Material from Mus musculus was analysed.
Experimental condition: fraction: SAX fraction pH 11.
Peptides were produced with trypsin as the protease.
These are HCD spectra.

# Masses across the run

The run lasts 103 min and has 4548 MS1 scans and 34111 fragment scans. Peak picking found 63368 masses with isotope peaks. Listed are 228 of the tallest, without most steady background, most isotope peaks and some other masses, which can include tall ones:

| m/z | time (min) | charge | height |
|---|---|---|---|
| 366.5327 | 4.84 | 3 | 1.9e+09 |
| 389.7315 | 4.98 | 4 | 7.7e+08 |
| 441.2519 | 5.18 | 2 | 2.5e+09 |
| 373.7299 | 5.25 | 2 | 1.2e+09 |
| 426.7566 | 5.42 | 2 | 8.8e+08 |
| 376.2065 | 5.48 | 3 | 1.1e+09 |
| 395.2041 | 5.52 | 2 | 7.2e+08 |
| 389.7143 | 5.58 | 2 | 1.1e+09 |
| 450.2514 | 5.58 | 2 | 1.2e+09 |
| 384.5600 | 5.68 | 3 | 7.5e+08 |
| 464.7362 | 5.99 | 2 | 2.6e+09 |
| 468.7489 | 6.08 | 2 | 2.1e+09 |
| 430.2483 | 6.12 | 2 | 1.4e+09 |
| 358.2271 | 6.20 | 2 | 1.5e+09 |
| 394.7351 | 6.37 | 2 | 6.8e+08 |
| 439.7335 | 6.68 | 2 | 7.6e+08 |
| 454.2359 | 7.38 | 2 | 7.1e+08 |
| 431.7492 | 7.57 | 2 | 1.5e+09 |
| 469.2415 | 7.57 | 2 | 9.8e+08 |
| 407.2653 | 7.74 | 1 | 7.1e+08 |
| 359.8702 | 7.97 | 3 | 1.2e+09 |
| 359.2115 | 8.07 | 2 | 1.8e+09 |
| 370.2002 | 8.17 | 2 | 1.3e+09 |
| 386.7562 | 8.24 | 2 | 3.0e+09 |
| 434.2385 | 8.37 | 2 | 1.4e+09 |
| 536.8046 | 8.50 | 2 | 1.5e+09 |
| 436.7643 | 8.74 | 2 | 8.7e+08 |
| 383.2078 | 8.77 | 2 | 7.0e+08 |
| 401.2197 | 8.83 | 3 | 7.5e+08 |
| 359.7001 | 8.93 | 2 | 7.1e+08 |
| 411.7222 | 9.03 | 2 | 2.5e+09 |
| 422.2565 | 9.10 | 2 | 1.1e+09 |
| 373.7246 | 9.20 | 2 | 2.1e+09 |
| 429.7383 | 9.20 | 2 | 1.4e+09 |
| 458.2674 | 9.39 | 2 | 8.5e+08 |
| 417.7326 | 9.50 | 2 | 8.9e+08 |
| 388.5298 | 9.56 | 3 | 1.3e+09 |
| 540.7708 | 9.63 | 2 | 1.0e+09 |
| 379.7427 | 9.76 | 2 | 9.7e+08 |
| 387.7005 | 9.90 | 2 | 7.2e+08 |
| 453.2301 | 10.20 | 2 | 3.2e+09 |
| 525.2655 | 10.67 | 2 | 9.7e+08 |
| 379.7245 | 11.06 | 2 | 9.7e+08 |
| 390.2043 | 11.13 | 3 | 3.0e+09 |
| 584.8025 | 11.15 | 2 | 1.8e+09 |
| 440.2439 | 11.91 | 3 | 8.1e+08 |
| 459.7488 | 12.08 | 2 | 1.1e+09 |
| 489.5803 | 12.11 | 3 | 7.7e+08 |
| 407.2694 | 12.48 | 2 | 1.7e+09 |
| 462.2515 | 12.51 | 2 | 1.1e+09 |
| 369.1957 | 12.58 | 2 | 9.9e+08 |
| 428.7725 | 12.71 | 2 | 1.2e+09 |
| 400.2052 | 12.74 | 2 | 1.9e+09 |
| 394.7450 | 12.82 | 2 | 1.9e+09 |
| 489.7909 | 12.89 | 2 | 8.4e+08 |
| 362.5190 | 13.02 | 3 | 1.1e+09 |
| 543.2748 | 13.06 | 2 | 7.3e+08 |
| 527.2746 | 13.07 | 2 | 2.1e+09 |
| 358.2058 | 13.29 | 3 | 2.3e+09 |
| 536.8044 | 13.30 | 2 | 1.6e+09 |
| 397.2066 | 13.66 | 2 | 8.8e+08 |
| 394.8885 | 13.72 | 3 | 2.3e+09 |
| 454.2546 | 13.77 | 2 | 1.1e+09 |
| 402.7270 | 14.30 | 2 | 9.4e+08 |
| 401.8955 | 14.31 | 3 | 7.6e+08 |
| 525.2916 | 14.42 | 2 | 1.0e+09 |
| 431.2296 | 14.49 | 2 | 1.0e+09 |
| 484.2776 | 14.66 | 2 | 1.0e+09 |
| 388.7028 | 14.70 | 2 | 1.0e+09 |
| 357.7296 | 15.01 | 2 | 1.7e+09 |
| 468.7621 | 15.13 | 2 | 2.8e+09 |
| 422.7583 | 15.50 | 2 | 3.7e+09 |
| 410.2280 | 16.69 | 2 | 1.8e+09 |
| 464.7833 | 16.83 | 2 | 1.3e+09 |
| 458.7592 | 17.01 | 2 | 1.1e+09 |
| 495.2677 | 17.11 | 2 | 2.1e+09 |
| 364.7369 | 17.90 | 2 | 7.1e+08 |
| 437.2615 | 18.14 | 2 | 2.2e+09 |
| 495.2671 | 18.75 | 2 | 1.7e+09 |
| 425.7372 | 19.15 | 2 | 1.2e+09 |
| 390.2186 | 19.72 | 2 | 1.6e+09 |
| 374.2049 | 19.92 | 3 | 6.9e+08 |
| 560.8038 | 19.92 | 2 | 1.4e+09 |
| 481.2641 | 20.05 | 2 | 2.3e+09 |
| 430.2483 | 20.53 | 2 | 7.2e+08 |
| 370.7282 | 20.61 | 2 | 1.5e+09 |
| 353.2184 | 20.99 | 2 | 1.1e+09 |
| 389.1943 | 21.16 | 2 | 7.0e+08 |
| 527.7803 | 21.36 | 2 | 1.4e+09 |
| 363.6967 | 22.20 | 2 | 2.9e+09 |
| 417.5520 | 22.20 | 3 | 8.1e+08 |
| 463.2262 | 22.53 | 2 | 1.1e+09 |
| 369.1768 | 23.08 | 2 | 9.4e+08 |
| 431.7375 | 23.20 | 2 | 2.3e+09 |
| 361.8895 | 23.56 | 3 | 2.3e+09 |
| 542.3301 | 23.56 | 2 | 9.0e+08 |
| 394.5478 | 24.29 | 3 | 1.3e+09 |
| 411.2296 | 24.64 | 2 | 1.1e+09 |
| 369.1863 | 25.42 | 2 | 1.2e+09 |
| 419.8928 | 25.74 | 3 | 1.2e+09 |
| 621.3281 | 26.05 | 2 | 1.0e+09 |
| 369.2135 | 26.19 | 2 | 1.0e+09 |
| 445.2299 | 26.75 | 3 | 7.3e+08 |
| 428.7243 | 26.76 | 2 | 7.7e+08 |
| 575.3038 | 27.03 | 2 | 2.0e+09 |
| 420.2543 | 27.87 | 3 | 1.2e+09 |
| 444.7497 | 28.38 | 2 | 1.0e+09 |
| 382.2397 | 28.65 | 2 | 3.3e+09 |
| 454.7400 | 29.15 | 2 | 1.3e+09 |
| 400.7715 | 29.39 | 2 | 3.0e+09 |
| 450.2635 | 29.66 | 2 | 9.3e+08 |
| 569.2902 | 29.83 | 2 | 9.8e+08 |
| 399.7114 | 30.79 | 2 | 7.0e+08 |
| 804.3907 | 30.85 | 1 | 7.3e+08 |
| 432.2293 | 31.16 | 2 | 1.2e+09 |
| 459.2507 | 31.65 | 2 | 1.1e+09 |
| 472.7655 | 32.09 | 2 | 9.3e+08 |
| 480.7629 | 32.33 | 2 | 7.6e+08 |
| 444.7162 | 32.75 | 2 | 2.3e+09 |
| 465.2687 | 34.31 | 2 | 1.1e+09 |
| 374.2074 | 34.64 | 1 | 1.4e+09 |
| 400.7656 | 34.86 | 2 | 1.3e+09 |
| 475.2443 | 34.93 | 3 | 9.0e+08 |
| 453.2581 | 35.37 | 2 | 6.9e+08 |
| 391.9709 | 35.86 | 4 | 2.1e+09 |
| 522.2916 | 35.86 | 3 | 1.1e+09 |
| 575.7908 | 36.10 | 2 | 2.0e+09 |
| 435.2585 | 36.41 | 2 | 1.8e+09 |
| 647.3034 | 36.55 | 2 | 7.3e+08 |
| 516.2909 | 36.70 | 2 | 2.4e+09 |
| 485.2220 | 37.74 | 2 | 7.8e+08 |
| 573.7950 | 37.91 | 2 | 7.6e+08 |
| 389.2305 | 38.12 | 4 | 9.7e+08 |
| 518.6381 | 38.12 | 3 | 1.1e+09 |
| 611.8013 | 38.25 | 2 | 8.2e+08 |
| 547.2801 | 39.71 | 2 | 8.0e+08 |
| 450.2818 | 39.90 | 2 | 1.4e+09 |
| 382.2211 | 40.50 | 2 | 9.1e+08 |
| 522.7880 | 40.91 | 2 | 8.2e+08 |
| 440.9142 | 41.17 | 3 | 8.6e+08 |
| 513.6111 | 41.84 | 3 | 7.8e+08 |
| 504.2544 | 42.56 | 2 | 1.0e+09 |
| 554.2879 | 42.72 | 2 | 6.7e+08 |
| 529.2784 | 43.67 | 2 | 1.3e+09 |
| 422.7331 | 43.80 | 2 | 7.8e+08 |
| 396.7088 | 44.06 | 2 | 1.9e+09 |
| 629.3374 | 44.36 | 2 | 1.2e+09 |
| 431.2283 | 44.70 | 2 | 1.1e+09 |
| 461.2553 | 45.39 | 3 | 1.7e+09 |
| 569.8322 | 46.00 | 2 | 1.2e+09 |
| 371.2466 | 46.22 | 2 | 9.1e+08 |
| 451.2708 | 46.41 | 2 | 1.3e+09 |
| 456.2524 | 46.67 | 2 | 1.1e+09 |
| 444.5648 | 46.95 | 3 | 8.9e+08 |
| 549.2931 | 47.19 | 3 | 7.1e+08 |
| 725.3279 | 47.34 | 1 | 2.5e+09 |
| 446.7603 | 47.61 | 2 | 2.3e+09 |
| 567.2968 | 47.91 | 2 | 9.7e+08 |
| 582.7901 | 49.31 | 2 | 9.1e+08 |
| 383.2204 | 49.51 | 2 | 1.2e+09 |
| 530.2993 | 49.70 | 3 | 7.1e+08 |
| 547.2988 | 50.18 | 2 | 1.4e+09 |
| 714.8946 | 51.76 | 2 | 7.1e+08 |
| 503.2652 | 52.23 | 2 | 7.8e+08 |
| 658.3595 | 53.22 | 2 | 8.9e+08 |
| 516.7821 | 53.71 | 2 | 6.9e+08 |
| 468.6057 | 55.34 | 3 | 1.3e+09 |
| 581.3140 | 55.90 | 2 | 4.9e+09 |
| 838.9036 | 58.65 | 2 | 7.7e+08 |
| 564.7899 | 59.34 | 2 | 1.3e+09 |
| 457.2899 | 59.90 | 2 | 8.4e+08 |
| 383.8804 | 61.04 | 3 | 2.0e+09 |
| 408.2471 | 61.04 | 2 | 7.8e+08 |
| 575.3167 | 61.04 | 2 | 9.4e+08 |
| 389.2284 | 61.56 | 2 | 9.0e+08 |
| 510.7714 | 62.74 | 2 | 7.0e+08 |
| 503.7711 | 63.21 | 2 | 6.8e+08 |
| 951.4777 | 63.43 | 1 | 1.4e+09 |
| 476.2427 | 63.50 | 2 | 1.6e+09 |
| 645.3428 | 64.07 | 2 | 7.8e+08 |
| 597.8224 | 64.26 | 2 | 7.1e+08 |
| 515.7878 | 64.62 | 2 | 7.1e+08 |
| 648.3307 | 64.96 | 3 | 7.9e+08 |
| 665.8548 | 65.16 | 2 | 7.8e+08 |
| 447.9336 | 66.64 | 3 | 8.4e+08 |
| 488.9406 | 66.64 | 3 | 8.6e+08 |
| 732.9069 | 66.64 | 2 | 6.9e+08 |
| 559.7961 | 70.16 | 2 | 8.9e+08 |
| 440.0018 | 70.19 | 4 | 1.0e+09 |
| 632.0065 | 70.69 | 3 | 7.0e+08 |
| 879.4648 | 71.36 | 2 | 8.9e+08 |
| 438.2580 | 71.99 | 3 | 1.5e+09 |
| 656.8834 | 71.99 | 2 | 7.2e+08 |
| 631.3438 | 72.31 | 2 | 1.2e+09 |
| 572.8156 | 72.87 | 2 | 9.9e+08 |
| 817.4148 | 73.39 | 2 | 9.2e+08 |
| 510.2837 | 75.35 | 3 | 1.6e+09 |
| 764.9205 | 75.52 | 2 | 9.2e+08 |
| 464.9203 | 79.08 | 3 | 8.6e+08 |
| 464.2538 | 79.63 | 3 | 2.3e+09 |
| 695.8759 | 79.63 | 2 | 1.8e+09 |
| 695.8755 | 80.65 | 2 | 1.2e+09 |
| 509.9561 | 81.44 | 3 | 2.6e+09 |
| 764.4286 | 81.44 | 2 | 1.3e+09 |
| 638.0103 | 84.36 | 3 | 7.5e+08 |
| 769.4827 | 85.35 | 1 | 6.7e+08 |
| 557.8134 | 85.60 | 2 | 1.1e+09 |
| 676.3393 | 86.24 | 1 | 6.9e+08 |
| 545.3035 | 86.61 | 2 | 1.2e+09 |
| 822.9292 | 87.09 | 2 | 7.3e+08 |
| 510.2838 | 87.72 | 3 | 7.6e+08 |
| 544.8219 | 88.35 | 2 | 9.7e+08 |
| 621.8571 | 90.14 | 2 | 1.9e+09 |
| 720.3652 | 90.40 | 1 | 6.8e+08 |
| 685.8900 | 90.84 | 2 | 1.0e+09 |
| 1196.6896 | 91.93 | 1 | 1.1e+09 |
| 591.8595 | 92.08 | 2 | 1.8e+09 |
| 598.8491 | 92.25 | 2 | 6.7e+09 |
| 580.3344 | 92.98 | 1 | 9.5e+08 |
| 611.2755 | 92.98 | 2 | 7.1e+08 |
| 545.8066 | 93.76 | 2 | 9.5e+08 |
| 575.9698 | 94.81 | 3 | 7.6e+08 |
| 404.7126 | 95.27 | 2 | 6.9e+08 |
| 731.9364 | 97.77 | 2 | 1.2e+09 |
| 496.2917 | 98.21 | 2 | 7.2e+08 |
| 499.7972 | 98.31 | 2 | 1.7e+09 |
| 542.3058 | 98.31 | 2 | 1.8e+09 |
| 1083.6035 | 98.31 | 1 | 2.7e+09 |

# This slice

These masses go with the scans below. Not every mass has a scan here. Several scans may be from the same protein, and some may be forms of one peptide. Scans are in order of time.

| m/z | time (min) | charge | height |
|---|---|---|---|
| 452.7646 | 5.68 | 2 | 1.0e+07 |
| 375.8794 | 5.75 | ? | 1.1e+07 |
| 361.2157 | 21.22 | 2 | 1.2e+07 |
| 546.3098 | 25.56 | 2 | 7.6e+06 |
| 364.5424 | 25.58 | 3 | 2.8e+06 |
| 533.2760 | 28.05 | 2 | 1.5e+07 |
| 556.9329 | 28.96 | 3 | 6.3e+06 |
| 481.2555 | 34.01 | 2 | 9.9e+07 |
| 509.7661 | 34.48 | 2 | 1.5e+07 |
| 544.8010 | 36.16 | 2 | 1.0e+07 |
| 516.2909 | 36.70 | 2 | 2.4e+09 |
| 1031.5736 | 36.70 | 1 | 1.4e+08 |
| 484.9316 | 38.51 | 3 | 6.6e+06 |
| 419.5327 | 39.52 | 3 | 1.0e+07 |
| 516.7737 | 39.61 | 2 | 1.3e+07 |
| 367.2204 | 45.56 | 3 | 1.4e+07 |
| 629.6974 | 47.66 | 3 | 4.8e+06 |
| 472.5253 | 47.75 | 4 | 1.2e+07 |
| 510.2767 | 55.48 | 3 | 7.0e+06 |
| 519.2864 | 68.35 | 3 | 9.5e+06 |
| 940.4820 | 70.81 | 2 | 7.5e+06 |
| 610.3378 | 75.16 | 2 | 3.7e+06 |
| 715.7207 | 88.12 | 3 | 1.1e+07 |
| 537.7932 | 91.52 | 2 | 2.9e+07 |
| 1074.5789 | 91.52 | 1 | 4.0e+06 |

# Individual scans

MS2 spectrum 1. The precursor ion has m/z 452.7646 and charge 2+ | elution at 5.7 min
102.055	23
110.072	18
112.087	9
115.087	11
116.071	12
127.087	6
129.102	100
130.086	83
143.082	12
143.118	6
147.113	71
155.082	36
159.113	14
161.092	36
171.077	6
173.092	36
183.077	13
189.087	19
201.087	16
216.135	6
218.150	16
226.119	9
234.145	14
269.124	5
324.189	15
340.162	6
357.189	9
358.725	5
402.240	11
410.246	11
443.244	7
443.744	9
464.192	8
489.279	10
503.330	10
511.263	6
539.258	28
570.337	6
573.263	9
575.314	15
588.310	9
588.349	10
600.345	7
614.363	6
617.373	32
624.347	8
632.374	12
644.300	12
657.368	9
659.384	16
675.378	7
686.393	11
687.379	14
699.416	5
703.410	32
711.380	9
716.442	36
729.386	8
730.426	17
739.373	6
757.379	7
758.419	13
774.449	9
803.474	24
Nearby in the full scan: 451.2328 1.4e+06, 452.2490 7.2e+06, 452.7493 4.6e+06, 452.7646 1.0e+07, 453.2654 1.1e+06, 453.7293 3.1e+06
Fragment annotation: 147.11 (y(1) +K) | 218.15 (y(2) +A) | 617.37 (y(6)) | 716.44 (y(7) +V) | 358.73 (y(7)++) | 803.47 (y(8) +S) | 402.24 (y(8)++) | 189.09 (b(2) +TS) | 588.31 (b(6)) | 687.38 (b(7) +V) | 758.42 (b(8) +A) | 129.10 (y(1)-H2O) | 130.09 (y(1)-NH3) | 600.35 (y(6)-NH3) | 699.42 (y(7)-NH3) | 171.08 (b(2)-H2O) | 161.09 (a(2)) | 659.38 (a(7)) | 730.43 (a(8)) | 112.09 (Imm-R-NH3)
Sequence: TSVGRSVAK
Match confidence: 99%
Protein: Lon protease homolog 2, peroxisomal (Lonp2, Q9DBN5)

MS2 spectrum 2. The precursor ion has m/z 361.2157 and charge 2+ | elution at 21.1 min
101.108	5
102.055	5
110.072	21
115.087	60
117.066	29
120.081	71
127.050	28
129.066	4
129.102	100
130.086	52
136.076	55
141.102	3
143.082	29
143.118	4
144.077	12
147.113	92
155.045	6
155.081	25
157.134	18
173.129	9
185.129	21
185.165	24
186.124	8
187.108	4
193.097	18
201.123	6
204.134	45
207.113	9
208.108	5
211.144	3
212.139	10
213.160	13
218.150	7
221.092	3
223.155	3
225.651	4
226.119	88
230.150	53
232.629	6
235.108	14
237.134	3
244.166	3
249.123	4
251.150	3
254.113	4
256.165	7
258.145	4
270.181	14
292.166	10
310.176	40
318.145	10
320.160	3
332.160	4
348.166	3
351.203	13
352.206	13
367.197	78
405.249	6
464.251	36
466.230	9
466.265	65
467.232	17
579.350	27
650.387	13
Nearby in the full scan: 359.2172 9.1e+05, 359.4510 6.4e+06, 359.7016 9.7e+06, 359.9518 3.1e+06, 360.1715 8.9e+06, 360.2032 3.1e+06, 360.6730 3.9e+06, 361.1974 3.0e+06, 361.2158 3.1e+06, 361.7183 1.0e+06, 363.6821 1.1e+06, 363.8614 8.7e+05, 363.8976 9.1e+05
Fragment annotation: none
Sequence: unidentified

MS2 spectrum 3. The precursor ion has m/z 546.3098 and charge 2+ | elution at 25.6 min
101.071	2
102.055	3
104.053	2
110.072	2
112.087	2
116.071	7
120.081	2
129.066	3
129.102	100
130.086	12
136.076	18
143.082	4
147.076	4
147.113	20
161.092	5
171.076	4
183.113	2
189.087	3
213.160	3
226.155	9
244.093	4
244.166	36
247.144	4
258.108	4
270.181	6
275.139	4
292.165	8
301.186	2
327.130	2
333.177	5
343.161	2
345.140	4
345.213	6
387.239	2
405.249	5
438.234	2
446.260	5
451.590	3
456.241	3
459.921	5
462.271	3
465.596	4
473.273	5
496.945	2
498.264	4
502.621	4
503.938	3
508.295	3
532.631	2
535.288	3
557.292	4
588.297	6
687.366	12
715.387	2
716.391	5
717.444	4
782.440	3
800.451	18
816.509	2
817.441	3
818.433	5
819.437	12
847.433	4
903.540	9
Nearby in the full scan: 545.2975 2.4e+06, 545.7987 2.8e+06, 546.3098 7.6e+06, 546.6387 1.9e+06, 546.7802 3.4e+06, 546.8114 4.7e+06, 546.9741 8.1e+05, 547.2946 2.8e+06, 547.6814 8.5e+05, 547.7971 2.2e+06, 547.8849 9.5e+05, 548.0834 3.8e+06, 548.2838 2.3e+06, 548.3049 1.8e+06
Fragment annotation: 147.11 (y(1) +K) | 244.17 (y(2) +P) | 345.21 (y(3) +T) | 473.27 (y(4) +Q) | 588.30 (y(5) +D) | 687.37 (y(6) +V) | 800.45 (y(7) +L) | 292.17 (b(2) +YK) | 405.25 (b(3) +L) | 129.10 (y(1)-H2O) | 130.09 (y(1)-NH3) | 226.16 (y(2)-H2O) | 456.24 (y(4)-NH3) | 782.44 (y(7)-H2O) | 275.14 (b(2)-NH3) | 387.24 (b(3)-H2O) | 327.13 (int. DQT-H2O) | 343.16 (int. VDQ) | 345.14 (int. DQT) | 101.07 (Imm-Q) | 136.08 (Imm-Y)
Sequence: YKLVDQTPK
Match confidence: 99%
Protein: Cadherin-17 (Cdh17, Q9R100)

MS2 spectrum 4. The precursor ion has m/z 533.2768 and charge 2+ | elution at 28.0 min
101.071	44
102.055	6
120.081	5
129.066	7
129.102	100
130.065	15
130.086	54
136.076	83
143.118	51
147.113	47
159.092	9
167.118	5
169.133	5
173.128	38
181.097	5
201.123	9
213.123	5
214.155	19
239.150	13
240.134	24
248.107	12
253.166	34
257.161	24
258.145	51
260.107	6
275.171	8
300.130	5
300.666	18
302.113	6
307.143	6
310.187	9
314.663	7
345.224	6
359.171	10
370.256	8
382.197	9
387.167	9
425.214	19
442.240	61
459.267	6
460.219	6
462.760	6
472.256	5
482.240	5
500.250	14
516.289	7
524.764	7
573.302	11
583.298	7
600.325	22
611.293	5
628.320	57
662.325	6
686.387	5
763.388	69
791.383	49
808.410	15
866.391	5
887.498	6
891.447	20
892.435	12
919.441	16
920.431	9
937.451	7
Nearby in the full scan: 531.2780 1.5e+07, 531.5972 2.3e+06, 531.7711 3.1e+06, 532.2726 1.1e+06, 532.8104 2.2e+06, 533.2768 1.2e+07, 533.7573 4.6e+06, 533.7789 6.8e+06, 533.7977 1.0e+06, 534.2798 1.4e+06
Fragment annotation: 147.11 (y(1) +K) | 275.17 (y(2) +Q) | 442.24 (b(3) +[+57.0215]-IRD) | 628.32 (b(4) +W) | 314.66 (b(4)++) | 791.38 (b(5) +Y) | 919.44 (b(6) +Q) | 129.10 (y(1)-H2O) | 130.09 (y(1)-NH3) | 257.16 (y(2)-H2O) | 258.15 (y(2)-NH3) | 310.19 (b(2)-NH3) | 425.21 (b(3)-NH3) | 611.29 (b(4)-NH3) | 143.12 (a(1)) | 600.33 (a(4)) | 763.39 (a(5)) | 891.45 (a(6)) | 524.76 (p-NH3++) | 302.11 (int. DW) | 101.07 (Imm-Q) | 136.08 (Imm-Y) | 159.09 (Imm-W)
Sequence: [+57.0215]-IRDWYQK
Match confidence: 45%
Next best: IRD[+57.0215]WYQK (5%)
Too few site-determining ions to place the modification firmly.
Protein: Keratin, type I cytoskeletal 19 (Krt19, P19001) (or a close relative), if the peptide is right

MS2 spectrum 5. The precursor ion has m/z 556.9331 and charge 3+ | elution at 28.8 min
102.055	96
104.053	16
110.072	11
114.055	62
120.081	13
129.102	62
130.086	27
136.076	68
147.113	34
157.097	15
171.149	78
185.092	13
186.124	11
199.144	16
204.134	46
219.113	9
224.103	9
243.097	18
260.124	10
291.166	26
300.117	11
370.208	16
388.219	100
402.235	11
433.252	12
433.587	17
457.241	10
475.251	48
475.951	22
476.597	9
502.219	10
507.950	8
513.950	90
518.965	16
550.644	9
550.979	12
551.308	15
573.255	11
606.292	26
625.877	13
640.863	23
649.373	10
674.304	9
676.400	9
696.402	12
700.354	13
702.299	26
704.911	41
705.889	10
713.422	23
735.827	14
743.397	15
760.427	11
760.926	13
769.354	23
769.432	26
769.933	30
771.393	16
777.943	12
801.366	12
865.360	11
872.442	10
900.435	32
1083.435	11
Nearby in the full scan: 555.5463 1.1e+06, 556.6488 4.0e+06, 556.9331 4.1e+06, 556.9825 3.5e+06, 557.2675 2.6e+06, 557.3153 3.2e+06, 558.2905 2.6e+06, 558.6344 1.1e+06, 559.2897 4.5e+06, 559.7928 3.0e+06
Fragment annotation: 147.11 (y(1) +K) | 204.13 (y(2) +G) | 291.17 (y(3) +S) | 388.22 (y(4) +P) | 475.25 (y(5) +S) | 606.29 (y(6) +M) | 769.35 (y(7) +Y) | 735.83 (y(13)++) | 199.14 (b(2) +VV) | 700.35 (b(6)) | 771.39 (b(7) +A) | 900.44 (b(8) +E) | 129.10 (y(1)-H2O) | 130.09 (y(1)-NH3) | 186.12 (y(2)-H2O) | 370.21 (y(4)-H2O) | 457.24 (y(5)-H2O) | 171.15 (a(2)) | 743.40 (a(7)) | 872.44 (a(8)) | 157.10 (int. SP-CO) | 185.09 (int. SP) | 502.22 (int. C[+57.0215]RAN) | 102.06 (Imm-E) | 104.05 (Imm-M) | 136.08 (Imm-Y)
Sequence: VVC[+57.0215]RANAEYMSPSGK
Match confidence: 99%
Protein: Metaxin-2 (Mtx2, O88441)

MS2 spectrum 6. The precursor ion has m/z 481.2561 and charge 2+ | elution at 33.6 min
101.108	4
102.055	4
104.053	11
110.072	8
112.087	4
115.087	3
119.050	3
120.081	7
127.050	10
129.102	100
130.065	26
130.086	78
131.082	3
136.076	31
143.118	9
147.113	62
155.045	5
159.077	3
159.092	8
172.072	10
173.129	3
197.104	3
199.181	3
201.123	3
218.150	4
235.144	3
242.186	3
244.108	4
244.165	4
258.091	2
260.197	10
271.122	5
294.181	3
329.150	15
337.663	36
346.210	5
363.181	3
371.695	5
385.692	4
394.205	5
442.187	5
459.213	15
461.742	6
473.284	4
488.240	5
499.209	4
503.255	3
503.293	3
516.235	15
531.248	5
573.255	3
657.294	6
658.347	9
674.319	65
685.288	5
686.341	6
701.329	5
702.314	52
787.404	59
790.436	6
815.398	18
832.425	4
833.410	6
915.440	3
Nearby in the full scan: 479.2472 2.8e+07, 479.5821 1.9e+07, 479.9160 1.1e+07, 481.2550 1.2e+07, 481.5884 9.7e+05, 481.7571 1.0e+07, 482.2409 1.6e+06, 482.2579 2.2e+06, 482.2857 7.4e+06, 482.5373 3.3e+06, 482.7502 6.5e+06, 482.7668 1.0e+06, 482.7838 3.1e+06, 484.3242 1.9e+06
Fragment annotation: 147.11 (y(1) +K) | 260.20 (y(2) +L) | 503.29 (y(4) +GW) | 790.44 (y(6) +MR) | 172.07 (b(2) +GN) | 459.21 (b(4) +MR) | 516.24 (b(5) +G) | 702.31 (b(6) +W) | 815.40 (b(7) +L) | 129.10 (y(1)-H2O) | 130.09 (y(1)-NH3) | 242.19 (y(2)-H2O) | 155.05 (b(2)-NH3) | 442.19 (b(4)-NH3) | 499.21 (b(5)-NH3) | 685.29 (b(6)-NH3) | 488.24 (a(5)) | 674.32 (a(6)) | 787.40 (a(7)) | 531.25 (int. MRGW) | 101.11 (Imm-K) | 104.05 (Imm-M) | 112.09 (Imm-R-NH3) | 159.09 (Imm-W)
Sequence: GNMRGWLK
Match confidence: 99%
Protein: Cadherin-17 (Cdh17, Q9R100)

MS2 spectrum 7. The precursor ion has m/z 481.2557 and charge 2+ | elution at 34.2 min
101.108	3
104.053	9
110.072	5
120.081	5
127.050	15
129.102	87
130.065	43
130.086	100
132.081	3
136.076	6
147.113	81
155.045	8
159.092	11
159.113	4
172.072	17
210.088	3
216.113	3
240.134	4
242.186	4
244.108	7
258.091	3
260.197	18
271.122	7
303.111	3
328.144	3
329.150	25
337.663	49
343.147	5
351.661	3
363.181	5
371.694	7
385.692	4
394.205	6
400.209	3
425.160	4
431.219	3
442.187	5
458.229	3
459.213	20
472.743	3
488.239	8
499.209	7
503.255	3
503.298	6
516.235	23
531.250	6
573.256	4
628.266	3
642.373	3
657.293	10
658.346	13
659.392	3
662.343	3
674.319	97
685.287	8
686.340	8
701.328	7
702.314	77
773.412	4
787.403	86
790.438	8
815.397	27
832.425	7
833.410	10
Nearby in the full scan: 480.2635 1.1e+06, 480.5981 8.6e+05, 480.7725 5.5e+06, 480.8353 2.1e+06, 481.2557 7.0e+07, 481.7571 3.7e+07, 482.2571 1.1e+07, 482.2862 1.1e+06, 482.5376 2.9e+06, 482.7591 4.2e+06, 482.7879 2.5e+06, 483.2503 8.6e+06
The same precursor as scan 6. Shared peaks include scan 6's b(4), b(5), b(6), b(7), y(1), y(2), y(4) and y(6).
Fragment annotation: 147.11 (y(1) +K) | 260.20 (y(2) +L) | 503.30 (y(4) +GW) | 790.44 (y(6) +MR) | 172.07 (b(2) +GN) | 303.11 (b(3) +M) | 459.21 (b(4) +R) | 516.24 (b(5) +G) | 702.31 (b(6) +W) | 351.66 (b(6)++) | 815.40 (b(7) +L) | 129.10 (y(1)-H2O) | 130.09 (y(1)-NH3) | 242.19 (y(2)-H2O) | 642.37 (y(5)-NH3) | 773.41 (y(6)-NH3) | 155.05 (b(2)-NH3) | 442.19 (b(4)-NH3) | 499.21 (b(5)-NH3) | 685.29 (b(6)-NH3) | 343.15 (b(6)-NH3++) | 431.22 (a(4)) | 488.24 (a(5)) | 674.32 (a(6)) | 787.40 (a(7)) | 472.74 (p-NH3++) | 216.11 (int. GW-CO) | 244.11 (int. GW) | 400.21 (int. RGW) | 531.25 (int. MRGW) | 101.11 (Imm-K) | 104.05 (Imm-M) | 159.09 (Imm-W)
Sequence: GNMRGWLK
Match confidence: 99%
Protein: Cadherin-17 (Cdh17, Q9R100)

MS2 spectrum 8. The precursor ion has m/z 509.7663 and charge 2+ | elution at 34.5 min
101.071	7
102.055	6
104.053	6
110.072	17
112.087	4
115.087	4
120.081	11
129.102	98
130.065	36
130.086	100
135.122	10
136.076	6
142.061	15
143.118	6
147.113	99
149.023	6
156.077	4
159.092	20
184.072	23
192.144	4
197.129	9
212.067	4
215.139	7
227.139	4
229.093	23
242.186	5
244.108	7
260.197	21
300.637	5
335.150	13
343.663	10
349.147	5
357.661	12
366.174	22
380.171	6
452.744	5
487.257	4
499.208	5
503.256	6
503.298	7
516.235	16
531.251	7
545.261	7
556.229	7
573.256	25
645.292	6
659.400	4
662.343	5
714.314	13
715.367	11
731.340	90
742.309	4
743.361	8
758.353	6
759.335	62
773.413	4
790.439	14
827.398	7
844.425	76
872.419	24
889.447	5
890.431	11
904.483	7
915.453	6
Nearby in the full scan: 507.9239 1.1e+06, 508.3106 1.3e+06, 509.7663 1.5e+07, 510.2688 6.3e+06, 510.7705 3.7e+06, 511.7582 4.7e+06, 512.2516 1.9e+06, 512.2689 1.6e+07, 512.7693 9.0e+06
Against scan 6, the neutral mass is about 57.02 Da heavier. The peaks in common include scan 6's y(1), y(2), y(4) and y(6). Moved by the same mass: that scan's b(2) to 229.09, b(4) to 516.24, b(5) to 573.26, b(6) to 759.34, b(7) to 872.42.
Fragment annotation: 147.11 (y(1) +K) | 260.20 (y(2) +L) | 503.30 (y(4) +GW) | 659.40 (y(5) +R) | 790.44 (y(6) +M) | 904.48 (y(7) +N) | 452.74 (y(7)++) | 229.09 (b(2) +[+57.0215]-GN) | 516.24 (b(4) +MR) | 573.26 (b(5) +G) | 759.34 (b(6) +W) | 380.17 (b(6)++) | 872.42 (b(7) +L) | 129.10 (y(1)-H2O) | 130.09 (y(1)-NH3) | 242.19 (y(2)-H2O) | 773.41 (y(6)-NH3) | 212.07 (b(2)-NH3) | 499.21 (b(4)-NH3) | 556.23 (b(5)-NH3) | 742.31 (b(6)-NH3) | 545.26 (a(5)) | 731.34 (a(6)) | 844.43 (a(7)) | 244.11 (int. GW) | 531.25 (int. MRGW) | 104.05 (Imm-M) | 112.09 (Imm-R-NH3) | 159.09 (Imm-W)
Sequence: [+57.0215]-GNMRGWLK
Match confidence: 90%
Protein: Cadherin-17 (Cdh17, Q9R100)

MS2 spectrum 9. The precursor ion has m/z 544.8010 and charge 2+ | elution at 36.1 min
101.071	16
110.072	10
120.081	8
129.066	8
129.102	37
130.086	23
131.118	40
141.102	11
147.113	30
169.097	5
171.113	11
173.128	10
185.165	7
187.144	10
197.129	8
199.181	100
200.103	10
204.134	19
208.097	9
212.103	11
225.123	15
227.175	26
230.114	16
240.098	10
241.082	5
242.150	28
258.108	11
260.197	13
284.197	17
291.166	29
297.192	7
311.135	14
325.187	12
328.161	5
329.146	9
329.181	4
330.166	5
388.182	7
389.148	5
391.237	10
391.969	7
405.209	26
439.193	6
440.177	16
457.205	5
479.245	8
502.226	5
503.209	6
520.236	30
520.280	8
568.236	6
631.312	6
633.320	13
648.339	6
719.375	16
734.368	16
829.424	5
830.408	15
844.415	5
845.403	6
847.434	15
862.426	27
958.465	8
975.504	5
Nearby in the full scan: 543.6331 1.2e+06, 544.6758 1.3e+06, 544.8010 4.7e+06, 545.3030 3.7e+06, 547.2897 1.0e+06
Fragment annotation: none
Sequence: none found

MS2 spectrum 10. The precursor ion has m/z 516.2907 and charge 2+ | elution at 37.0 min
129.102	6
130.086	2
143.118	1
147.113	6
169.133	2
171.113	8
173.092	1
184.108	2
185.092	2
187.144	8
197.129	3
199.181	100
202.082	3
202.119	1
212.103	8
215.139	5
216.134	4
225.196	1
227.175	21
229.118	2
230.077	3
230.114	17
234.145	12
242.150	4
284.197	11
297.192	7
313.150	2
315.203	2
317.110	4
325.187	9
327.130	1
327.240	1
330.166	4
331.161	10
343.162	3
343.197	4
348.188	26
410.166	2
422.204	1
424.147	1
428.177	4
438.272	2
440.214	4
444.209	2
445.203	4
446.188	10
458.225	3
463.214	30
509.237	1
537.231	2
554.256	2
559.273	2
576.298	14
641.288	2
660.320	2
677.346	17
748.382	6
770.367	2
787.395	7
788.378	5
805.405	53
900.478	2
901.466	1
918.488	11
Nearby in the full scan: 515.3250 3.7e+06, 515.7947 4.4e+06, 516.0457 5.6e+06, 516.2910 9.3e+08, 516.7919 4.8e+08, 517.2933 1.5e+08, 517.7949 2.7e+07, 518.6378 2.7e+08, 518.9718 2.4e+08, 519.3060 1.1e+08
Fragment annotation: 147.11 (y(1) +K) | 234.15 (y(2) +S) | 348.19 (y(3) +N) | 463.21 (y(4) +D) | 576.30 (y(5) +I) | 677.35 (y(6) +T) | 748.38 (y(7) +A) | 805.41 (y(8) +G) | 918.49 (y(9) +L) | 227.18 (b(2) +IL) | 284.20 (b(3) +G) | 129.10 (y(1)-H2O) | 130.09 (y(1)-NH3) | 216.13 (y(2)-H2O) | 331.16 (y(3)-NH3) | 445.20 (y(4)-H2O) | 446.19 (y(4)-NH3) | 559.27 (y(5)-NH3) | 660.32 (y(6)-NH3) | 787.40 (y(8)-H2O) | 788.38 (y(8)-NH3) | 900.48 (y(9)-H2O) | 901.47 (y(9)-NH3) | 438.27 (b(5)-H2O) | 199.18 (a(2)) | 143.12 (int. LG-CO) | 171.11 (int. LG) | 173.09 (int. AT) | 187.14 (int. TI-CO) | 197.13 (int. TI-H2O) | 202.08 (int. NS) | 212.10 (int. GAT-H2O) | 215.14 (int. TI) | 229.12 (int. ID) | 230.08 (int. DN) | 230.11 (int. GAT) | 242.15 (int. LGA) | 317.11 (int. DNS) | 330.17 (int. TID) | 343.16 (int. IDN) | 343.20 (int. LGAT) | 444.21 (int. TIDN)
Sequence: ILGATIDNSK
Match confidence: 99%
Protein: Keratin, type I cytoskeletal 19 (Krt19, P19001) (or a close relative)

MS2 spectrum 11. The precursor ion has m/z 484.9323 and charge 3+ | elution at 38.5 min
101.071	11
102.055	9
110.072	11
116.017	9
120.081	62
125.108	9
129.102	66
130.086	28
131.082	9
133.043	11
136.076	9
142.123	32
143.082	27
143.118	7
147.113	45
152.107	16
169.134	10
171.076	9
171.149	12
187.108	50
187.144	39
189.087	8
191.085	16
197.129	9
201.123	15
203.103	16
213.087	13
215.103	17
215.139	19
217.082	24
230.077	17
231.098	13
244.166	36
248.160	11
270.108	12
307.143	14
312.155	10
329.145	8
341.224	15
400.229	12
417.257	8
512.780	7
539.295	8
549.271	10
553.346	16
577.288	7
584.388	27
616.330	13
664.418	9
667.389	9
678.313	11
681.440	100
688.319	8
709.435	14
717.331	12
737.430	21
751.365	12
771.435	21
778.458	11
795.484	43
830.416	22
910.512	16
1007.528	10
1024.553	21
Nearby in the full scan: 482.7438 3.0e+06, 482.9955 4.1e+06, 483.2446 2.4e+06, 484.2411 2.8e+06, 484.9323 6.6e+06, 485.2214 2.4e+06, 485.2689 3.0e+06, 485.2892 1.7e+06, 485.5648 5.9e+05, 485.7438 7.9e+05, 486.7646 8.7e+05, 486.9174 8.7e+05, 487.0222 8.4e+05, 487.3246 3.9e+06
Fragment annotation: 147.11 (y(1) +K) | 584.39 (y(5)) | 681.44 (y(6) +P) | 341.22 (y(6)++) | 795.48 (y(7) +N) | 910.51 (y(8) +D) | 1024.55 (y(9) +N) | 512.78 (y(9)++) | 215.14 (b(2) +LT) | 129.10 (y(1)-H2O) | 130.09 (y(1)-NH3) | 201.12 (y(2)-NH3) | 664.42 (y(6)-NH3) | 778.46 (y(7)-NH3) | 1007.53 (y(9)-NH3) | 197.13 (b(2)-H2O) | 312.16 (b(3)-H2O) | 187.14 (a(2)) | 329.15 (int. DVN)
Sequence: LTDVNDNPPRLAK
Match confidence: 99%
Protein: Cadherin-17 (Cdh17, Q9R100)

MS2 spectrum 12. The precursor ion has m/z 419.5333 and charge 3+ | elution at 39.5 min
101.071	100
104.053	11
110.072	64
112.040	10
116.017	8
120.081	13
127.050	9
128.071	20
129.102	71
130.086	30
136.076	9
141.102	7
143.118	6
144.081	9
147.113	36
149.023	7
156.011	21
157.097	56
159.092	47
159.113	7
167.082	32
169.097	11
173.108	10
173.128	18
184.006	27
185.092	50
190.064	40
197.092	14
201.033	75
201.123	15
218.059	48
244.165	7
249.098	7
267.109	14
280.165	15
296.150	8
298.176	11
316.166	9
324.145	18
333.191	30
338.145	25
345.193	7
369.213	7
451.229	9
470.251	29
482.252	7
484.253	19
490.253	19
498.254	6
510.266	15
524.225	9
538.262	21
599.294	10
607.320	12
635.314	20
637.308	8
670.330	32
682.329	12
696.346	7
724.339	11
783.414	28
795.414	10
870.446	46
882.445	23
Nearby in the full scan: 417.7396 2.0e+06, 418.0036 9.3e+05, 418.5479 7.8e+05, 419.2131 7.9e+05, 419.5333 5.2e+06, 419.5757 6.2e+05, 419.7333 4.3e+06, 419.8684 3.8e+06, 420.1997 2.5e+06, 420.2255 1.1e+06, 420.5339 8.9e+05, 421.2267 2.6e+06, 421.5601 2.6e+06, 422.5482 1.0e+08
Fragment annotation: none
Sequence: no peptide assigned

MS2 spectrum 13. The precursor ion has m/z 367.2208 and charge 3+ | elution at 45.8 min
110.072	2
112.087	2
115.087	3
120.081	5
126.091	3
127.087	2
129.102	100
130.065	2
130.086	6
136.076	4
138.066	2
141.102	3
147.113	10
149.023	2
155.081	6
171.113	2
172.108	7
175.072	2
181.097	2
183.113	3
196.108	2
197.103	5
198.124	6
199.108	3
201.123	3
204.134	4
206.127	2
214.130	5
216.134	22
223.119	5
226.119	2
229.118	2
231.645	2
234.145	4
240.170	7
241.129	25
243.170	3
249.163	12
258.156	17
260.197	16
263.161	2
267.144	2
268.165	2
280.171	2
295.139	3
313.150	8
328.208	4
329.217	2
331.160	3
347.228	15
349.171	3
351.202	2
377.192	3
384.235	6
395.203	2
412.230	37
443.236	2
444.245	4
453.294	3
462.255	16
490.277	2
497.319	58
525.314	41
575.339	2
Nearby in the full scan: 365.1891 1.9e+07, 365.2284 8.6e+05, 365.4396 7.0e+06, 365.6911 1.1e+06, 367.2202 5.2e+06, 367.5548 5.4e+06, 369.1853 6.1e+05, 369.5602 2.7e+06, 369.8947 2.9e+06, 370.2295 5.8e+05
Fragment annotation: 260.20 (y(2) +KL) | 347.23 (y(3) +S) | 462.26 (y(4) +D) | 575.34 (y(5) +I) | 258.16 (b(2) +TR) | 412.23 (b(4) +PG) | 525.31 (b(5) +L) | 263.16 (b(5)++) | 243.17 (y(2)-NH3) | 329.22 (y(3)-H2O) | 444.25 (y(4)-H2O) | 223.12 (y(4)-NH3++) | 241.13 (b(2)-NH3) | 395.20 (b(4)-NH3) | 384.24 (a(4)) | 497.32 (a(5)) | 268.17 (int. PGL) | 313.15 (int. DSK-H2O) | 331.16 (int. DSK) | 112.09 (Imm-R-NH3)
Sequence: TRPGLIDSKL
Match confidence: 99%
Protein: Lon protease homolog 2, peroxisomal (Lonp2, Q9DBN5)

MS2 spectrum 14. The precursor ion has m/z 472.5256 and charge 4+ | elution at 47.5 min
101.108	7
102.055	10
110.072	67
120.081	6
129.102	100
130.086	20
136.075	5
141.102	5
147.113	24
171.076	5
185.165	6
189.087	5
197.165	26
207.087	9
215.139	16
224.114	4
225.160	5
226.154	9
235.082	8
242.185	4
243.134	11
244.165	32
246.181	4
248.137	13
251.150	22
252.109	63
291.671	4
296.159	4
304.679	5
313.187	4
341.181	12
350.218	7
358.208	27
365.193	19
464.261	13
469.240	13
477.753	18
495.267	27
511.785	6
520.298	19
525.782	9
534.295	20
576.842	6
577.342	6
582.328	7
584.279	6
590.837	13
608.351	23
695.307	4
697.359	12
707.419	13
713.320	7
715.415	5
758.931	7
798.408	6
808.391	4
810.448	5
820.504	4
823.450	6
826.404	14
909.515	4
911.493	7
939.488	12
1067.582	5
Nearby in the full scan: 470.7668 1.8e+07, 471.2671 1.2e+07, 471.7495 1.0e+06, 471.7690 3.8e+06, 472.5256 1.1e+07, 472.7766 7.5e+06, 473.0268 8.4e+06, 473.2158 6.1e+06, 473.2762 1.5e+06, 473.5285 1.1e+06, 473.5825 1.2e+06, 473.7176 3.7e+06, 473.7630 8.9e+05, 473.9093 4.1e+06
Fragment annotation: 147.11 (y(1) +K) | 244.17 (y(2) +P) | 358.21 (y(3) +N) | 495.27 (y(4) +H) | 248.14 (y(4)++) | 608.35 (y(5) +L) | 304.68 (y(5)++) | 707.42 (y(6) +V) | 820.50 (y(7) +I) | 715.42 (y(12)++) | 758.93 (y(13)++ +S) | 823.45 (y(14)++ +E) | 242.19 (b(2) +KI) | 477.75 (b(8)++) | 1067.58 (b(9) +I) | 534.30 (b(9)++) | 590.84 (b(10)++ +I) | 129.10 (y(1)-H2O) | 130.09 (y(1)-NH3) | 226.15 (y(2)-H2O) | 341.18 (y(3)-NH3) | 225.16 (b(2)-NH3) | 469.24 (b(8)-NH3++) | 525.78 (b(9)-NH3++) | 582.33 (b(10)-NH3++) | 101.11 (a(1)) | 215.14 (int. IE-CO) | 224.11 (int. HN-CO) | 243.13 (int. IE) | 251.15 (int. LH) | 252.11 (int. HN) | 350.22 (int. VLH) | 365.19 (int. LHN) | 464.26 (int. VLHN) | 102.06 (Imm-E) | 110.07 (Imm-H)
Sequence: KIESPNREIIVLHNPK
Match confidence: 99%
Protein: Triacylglycerol hydrolase DDHD2 (Ddhd2, Q80Y98)

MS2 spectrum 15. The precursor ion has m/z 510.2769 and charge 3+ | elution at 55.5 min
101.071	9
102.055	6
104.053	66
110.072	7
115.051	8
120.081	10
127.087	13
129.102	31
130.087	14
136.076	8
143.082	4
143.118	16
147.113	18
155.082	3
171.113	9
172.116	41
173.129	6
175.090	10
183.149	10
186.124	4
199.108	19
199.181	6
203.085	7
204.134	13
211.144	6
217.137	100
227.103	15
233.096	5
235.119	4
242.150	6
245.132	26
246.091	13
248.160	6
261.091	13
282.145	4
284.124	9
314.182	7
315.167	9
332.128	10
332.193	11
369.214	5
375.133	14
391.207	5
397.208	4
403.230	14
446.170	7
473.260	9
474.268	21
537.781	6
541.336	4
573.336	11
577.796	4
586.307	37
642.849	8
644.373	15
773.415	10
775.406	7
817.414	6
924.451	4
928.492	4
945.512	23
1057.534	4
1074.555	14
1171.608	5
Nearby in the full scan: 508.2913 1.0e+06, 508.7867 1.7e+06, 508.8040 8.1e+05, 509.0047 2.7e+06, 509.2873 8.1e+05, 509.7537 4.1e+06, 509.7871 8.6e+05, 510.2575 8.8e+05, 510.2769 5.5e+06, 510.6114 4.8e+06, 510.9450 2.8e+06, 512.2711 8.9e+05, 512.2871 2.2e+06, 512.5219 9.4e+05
Fragment annotation: 147.11 (y(1) +K) | 248.16 (y(2) +T) | 775.41 (y(6)) | 945.51 (y(8) +GI) | 473.26 (y(8)++) | 1074.56 (y(9) +E) | 537.78 (y(9)++) | 1171.61 (y(10) +P) | 586.31 (y(10)++) | 391.21 (y(10)+++) | 642.85 (y(11)++ +L) | 245.13 (b(2) +MI) | 129.10 (y(1)-H2O) | 130.09 (y(1)-NH3) | 928.49 (y(8)-NH3) | 1057.53 (y(9)-NH3) | 577.80 (y(10)-NH3++) | 217.14 (a(2)) | 143.12 (int. GI-CO) | 171.11 (int. GI) | 183.15 (int. LP-CO) | 199.11 (int. PE-CO) | 211.14 (int. LP) | 227.10 (int. PE) | 242.15 (int. IQ) | 284.12 (int. PEG) | 397.21 (int. LPEG) | 101.07 (Imm-Q) | 102.06 (Imm-E) | 104.05 (Imm-M)
Sequence: MILPEGIQRENTK
Match confidence: 99%
Protein: Activating signal cointegrator 1 complex subunit 3 (Ascc3, E9PZJ8)

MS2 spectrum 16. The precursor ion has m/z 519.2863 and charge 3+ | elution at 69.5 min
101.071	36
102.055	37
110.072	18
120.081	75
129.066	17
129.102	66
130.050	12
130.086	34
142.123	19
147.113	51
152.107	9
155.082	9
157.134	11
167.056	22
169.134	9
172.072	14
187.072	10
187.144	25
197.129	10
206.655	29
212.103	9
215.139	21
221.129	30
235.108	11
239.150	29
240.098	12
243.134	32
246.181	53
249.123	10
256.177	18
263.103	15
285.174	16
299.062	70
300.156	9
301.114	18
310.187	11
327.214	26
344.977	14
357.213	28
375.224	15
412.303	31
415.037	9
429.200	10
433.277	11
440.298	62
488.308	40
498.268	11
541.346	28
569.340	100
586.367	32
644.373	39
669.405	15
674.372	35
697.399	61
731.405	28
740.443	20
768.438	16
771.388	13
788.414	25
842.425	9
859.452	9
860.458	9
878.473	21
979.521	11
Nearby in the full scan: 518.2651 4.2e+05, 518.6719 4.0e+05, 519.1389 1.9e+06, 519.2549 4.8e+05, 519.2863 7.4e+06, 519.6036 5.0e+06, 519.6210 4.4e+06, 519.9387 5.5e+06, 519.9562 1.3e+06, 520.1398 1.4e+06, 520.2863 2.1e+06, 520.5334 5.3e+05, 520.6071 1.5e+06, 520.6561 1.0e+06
Fragment annotation: 147.11 (y(1) +K) | 246.18 (y(2) +V) | 375.22 (y(3) +E) | 488.31 (y(4) +L) | 674.37 (y(6) +GE) | 788.41 (y(7) +N) | 859.45 (y(8) +A) | 256.18 (b(2) +VR) | 327.21 (b(3) +A) | 440.30 (b(4) +L) | 569.34 (b(5) +E) | 285.17 (b(5)++) | 697.40 (b(6) +Q) | 768.44 (b(7) +A) | 129.10 (y(1)-H2O) | 130.09 (y(1)-NH3) | 357.21 (y(3)-H2O) | 771.39 (y(7)-NH3) | 842.43 (y(8)-NH3) | 239.15 (b(2)-NH3) | 120.08 (b(2)-NH3++) | 310.19 (b(3)-NH3) | 412.30 (a(4)) | 541.35 (a(5)) | 669.41 (a(6)) | 740.44 (a(7)) | 172.07 (int. NG) | 187.07 (int. GE) | 243.13 (int. LE) | 300.16 (int. GEL) | 301.11 (int. NGE) | 429.20 (int. GELE) | 101.07 (Imm-Q) | 102.06 (Imm-E) | 860.46 (y(8) iso1)
Sequence: VRALEQANGELEVK
Match confidence: 99%
Protein: Keratin, type I cytoskeletal 19 (Krt19, P19001) (or a close relative)
Probably mixed in: LTFDTTFSPNTGKK [z=3] - 215.14 (b(2)) | 433.28 (y(4)) | 644.37 (y(6)) | 731.41 (y(7)) | 878.47 (y(8)) | 979.52 (y(9))

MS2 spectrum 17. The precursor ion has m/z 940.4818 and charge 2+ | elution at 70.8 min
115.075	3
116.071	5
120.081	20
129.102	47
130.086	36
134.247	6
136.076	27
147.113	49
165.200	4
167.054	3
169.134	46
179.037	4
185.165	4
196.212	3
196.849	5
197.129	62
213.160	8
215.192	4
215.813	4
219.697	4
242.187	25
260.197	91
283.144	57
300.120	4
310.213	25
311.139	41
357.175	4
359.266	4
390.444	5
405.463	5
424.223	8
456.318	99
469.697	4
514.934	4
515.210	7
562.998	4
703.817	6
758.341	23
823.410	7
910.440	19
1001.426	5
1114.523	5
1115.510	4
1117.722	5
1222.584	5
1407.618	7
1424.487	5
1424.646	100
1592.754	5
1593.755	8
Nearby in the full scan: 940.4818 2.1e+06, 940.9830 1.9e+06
Fragment annotation: 147.11 (y(1) +K) | 260.20 (y(2) +L) | 359.27 (y(3) +V) | 456.32 (y(4) +P) | 311.14 (b(2) +FY) | 424.22 (b(3) +L) | 823.41 (b(6) +QDR) | 910.44 (b(7) +S) | 1222.58 (b(10) +PSQ) | 1424.65 (b(12) +SD) | 129.10 (y(1)-H2O) | 130.09 (y(1)-NH3) | 242.19 (y(2)-H2O) | 1407.62 (b(12)-NH3) | 703.82 (b(12)-H2O++) | 283.14 (a(2)) | 169.13 (int. PV-CO) | 185.17 (int. VL-CO) | 197.13 (int. PV) | 213.16 (int. VL) | 300.12 (int. SDP) | 310.21 (int. PVL) | 357.18 (int. LQD) | 515.21 (int. PSQSD) | 120.08 (Imm-F) | 136.08 (Imm-Y)
Sequence: FYLQDRSPSQSDPVLK
Match confidence: 99%
Protein: Glyoxalase domain-containing protein 4 (Glod4, Q9CPV4)

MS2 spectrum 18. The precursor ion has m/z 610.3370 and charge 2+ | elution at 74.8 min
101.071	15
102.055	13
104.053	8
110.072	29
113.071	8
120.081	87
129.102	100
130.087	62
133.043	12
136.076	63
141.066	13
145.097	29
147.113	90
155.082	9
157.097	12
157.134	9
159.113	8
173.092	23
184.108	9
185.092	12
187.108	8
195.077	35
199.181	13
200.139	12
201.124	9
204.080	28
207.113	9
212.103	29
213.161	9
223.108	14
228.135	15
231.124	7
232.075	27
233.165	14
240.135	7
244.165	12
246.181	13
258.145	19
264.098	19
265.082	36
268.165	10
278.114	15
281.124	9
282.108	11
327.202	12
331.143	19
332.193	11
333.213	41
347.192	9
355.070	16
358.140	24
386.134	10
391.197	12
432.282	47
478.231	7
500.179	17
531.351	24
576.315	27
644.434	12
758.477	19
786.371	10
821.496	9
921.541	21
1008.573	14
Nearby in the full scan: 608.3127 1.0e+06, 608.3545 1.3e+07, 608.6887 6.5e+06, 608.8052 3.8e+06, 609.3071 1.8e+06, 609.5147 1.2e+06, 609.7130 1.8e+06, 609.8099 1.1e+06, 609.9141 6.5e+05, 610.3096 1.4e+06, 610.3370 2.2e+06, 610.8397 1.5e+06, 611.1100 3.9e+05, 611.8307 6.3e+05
Fragment annotation: 147.11 (y(1) +K) | 246.18 (y(2) +V) | 333.21 (y(3) +S) | 432.28 (y(4) +V) | 531.35 (y(5) +V) | 644.43 (y(6) +L) | 758.48 (y(7) +N) | 921.54 (y(8) +Y) | 1008.57 (y(9) +S) | 212.10 (b(2) +NP) | 129.10 (y(1)-H2O) | 130.09 (y(1)-NH3) | 195.08 (b(2)-NH3) | 281.12 (b(3)-H2O) | 282.11 (b(3)-NH3) | 184.11 (a(2)) | 327.20 (int. NLV) | 391.20 (int. YNL) | 478.23 (int. SYNL) | 136.08 (Imm-Y)
Sequence: NPSYNLVVSVK
Match confidence: 99%
Protein: Cadherin-17 (Cdh17, Q9R100)

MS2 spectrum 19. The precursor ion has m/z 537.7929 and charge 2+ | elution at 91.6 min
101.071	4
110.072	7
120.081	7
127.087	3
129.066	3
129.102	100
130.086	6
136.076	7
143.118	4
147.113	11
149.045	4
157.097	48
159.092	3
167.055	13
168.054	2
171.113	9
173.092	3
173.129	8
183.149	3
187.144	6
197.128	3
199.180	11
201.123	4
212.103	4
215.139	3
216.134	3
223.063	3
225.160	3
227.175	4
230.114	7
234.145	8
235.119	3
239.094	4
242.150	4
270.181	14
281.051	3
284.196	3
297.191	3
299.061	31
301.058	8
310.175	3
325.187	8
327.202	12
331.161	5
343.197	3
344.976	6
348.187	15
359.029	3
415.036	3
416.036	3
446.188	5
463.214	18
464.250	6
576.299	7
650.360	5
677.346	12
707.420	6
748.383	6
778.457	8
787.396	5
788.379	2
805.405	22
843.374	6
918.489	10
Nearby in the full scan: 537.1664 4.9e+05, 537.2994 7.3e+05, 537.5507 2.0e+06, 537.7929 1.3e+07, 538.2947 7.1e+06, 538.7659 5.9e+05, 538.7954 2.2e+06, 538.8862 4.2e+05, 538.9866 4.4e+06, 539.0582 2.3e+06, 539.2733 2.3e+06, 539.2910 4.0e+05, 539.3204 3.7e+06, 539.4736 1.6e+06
Against scan 10, the neutral mass is about 43.00 Da heavier. Recurring here: that scan's y(2), y(3), y(4), y(5), y(6), y(7), y(8) and y(9). Shifted by that mass: scan 10's b(2) to 270.18, b(3) to 327.20.
Fragment annotation: 147.11 (y(1) +K) | 234.15 (y(2) +S) | 348.19 (y(3) +N) | 463.21 (y(4) +D) | 576.30 (y(5) +I) | 677.35 (y(6) +T) | 748.38 (y(7) +A) | 805.41 (y(8) +G) | 918.49 (y(9) +L) | 157.10 (b(1) +[+43.0058]-I) | 270.18 (b(2) +L) | 327.20 (b(3) +G) | 130.09 (y(1)-NH3) | 216.13 (y(2)-H2O) | 331.16 (y(3)-NH3) | 446.19 (y(4)-NH3) | 787.40 (y(8)-H2O) | 788.38 (y(8)-NH3) | 129.10 (a(1)) | 101.07 (int. GA-CO) | 129.07 (int. GA) | 143.12 (int. LG-CO) | 171.11 (int. LG) | 173.09 (int. AT) | 187.14 (int. TI-CO) | 197.13 (int. TI-H2O) | 212.10 (int. GAT-H2O) | 215.14 (int. TI) | 230.11 (int. GAT) | 242.15 (int. LGA) | 343.20 (int. LGAT)
Sequence: [+43.0058]-ILGATIDNSK
Match confidence: 85%
Protein: Keratin, type I cytoskeletal 19 (Krt19, P19001) (or a close relative)

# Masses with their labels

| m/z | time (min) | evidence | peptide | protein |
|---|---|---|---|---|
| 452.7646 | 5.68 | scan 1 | TSVGRSVAK | Lonp2 |
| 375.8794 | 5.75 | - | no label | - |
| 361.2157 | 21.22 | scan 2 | no label | - |
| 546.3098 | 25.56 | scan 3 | YKLVDQTPK | Cdh17 |
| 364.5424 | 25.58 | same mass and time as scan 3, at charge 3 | YKLVDQTPK | Cdh17 |
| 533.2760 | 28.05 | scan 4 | [+57.0215]-IRDWYQK (only a guess) | Krt19 (or a close relative), if the peptide is right |
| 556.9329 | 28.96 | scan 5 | VVC[+57.0215]RANAEYMSPSGK | Mtx2 |
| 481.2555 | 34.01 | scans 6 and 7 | GNMRGWLK | Cdh17 |
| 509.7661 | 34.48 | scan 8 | [+57.0215]-GNMRGWLK | Cdh17 |
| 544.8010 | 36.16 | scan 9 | no label | - |
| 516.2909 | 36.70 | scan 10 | ILGATIDNSK | Krt19 (or a close relative) |
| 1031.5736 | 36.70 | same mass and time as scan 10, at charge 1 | ILGATIDNSK | Krt19 (or a close relative) |
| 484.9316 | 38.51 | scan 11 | LTDVNDNPPRLAK | Cdh17 |
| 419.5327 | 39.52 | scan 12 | no label | - |
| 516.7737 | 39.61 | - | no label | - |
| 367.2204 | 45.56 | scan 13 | TRPGLIDSKL | Lonp2 |
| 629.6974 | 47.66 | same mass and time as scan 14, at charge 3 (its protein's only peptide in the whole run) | KIESPNREIIVLHNPK | Ddhd2 (rests on one peptide) |
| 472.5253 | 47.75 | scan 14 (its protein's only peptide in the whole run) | KIESPNREIIVLHNPK | Ddhd2 (rests on one peptide) |
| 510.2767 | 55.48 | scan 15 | MILPEGIQRENTK | Ascc3 |
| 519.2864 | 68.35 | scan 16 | VRALEQANGELEVK | Krt19 (or a close relative) |
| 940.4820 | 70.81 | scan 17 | FYLQDRSPSQSDPVLK | Glod4 |
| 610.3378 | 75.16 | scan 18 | NPSYNLVVSVK | Cdh17 |
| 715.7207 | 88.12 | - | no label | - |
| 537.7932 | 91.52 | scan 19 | [+43.0058]-ILGATIDNSK | Krt19 (or a close relative) |
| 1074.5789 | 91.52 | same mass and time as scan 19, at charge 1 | [+43.0058]-ILGATIDNSK | Krt19 (or a close relative) |

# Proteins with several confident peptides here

- Scans 1 and 13: 2 peptides of Lon protease homolog 2, peroxisomal (Lonp2, Q9DBN5). These scans cover residues 382-390 and 843-852 of its 852 residues.
- Scans 3, 6, 7, 8, 11 and 18: 4 peptides of Cadherin-17 (Cdh17, Q9R100). These scans cover residues 203-213, 378-386, 603-610 and 656-668 of its 827 residues.
- Scans 10, 16 and 19: 2 peptides of Keratin, type I cytoskeletal 19 (Krt19, P19001). These scans cover residues 101-114 and 144-153 of its 403 residues. Scan 4 may belong here too.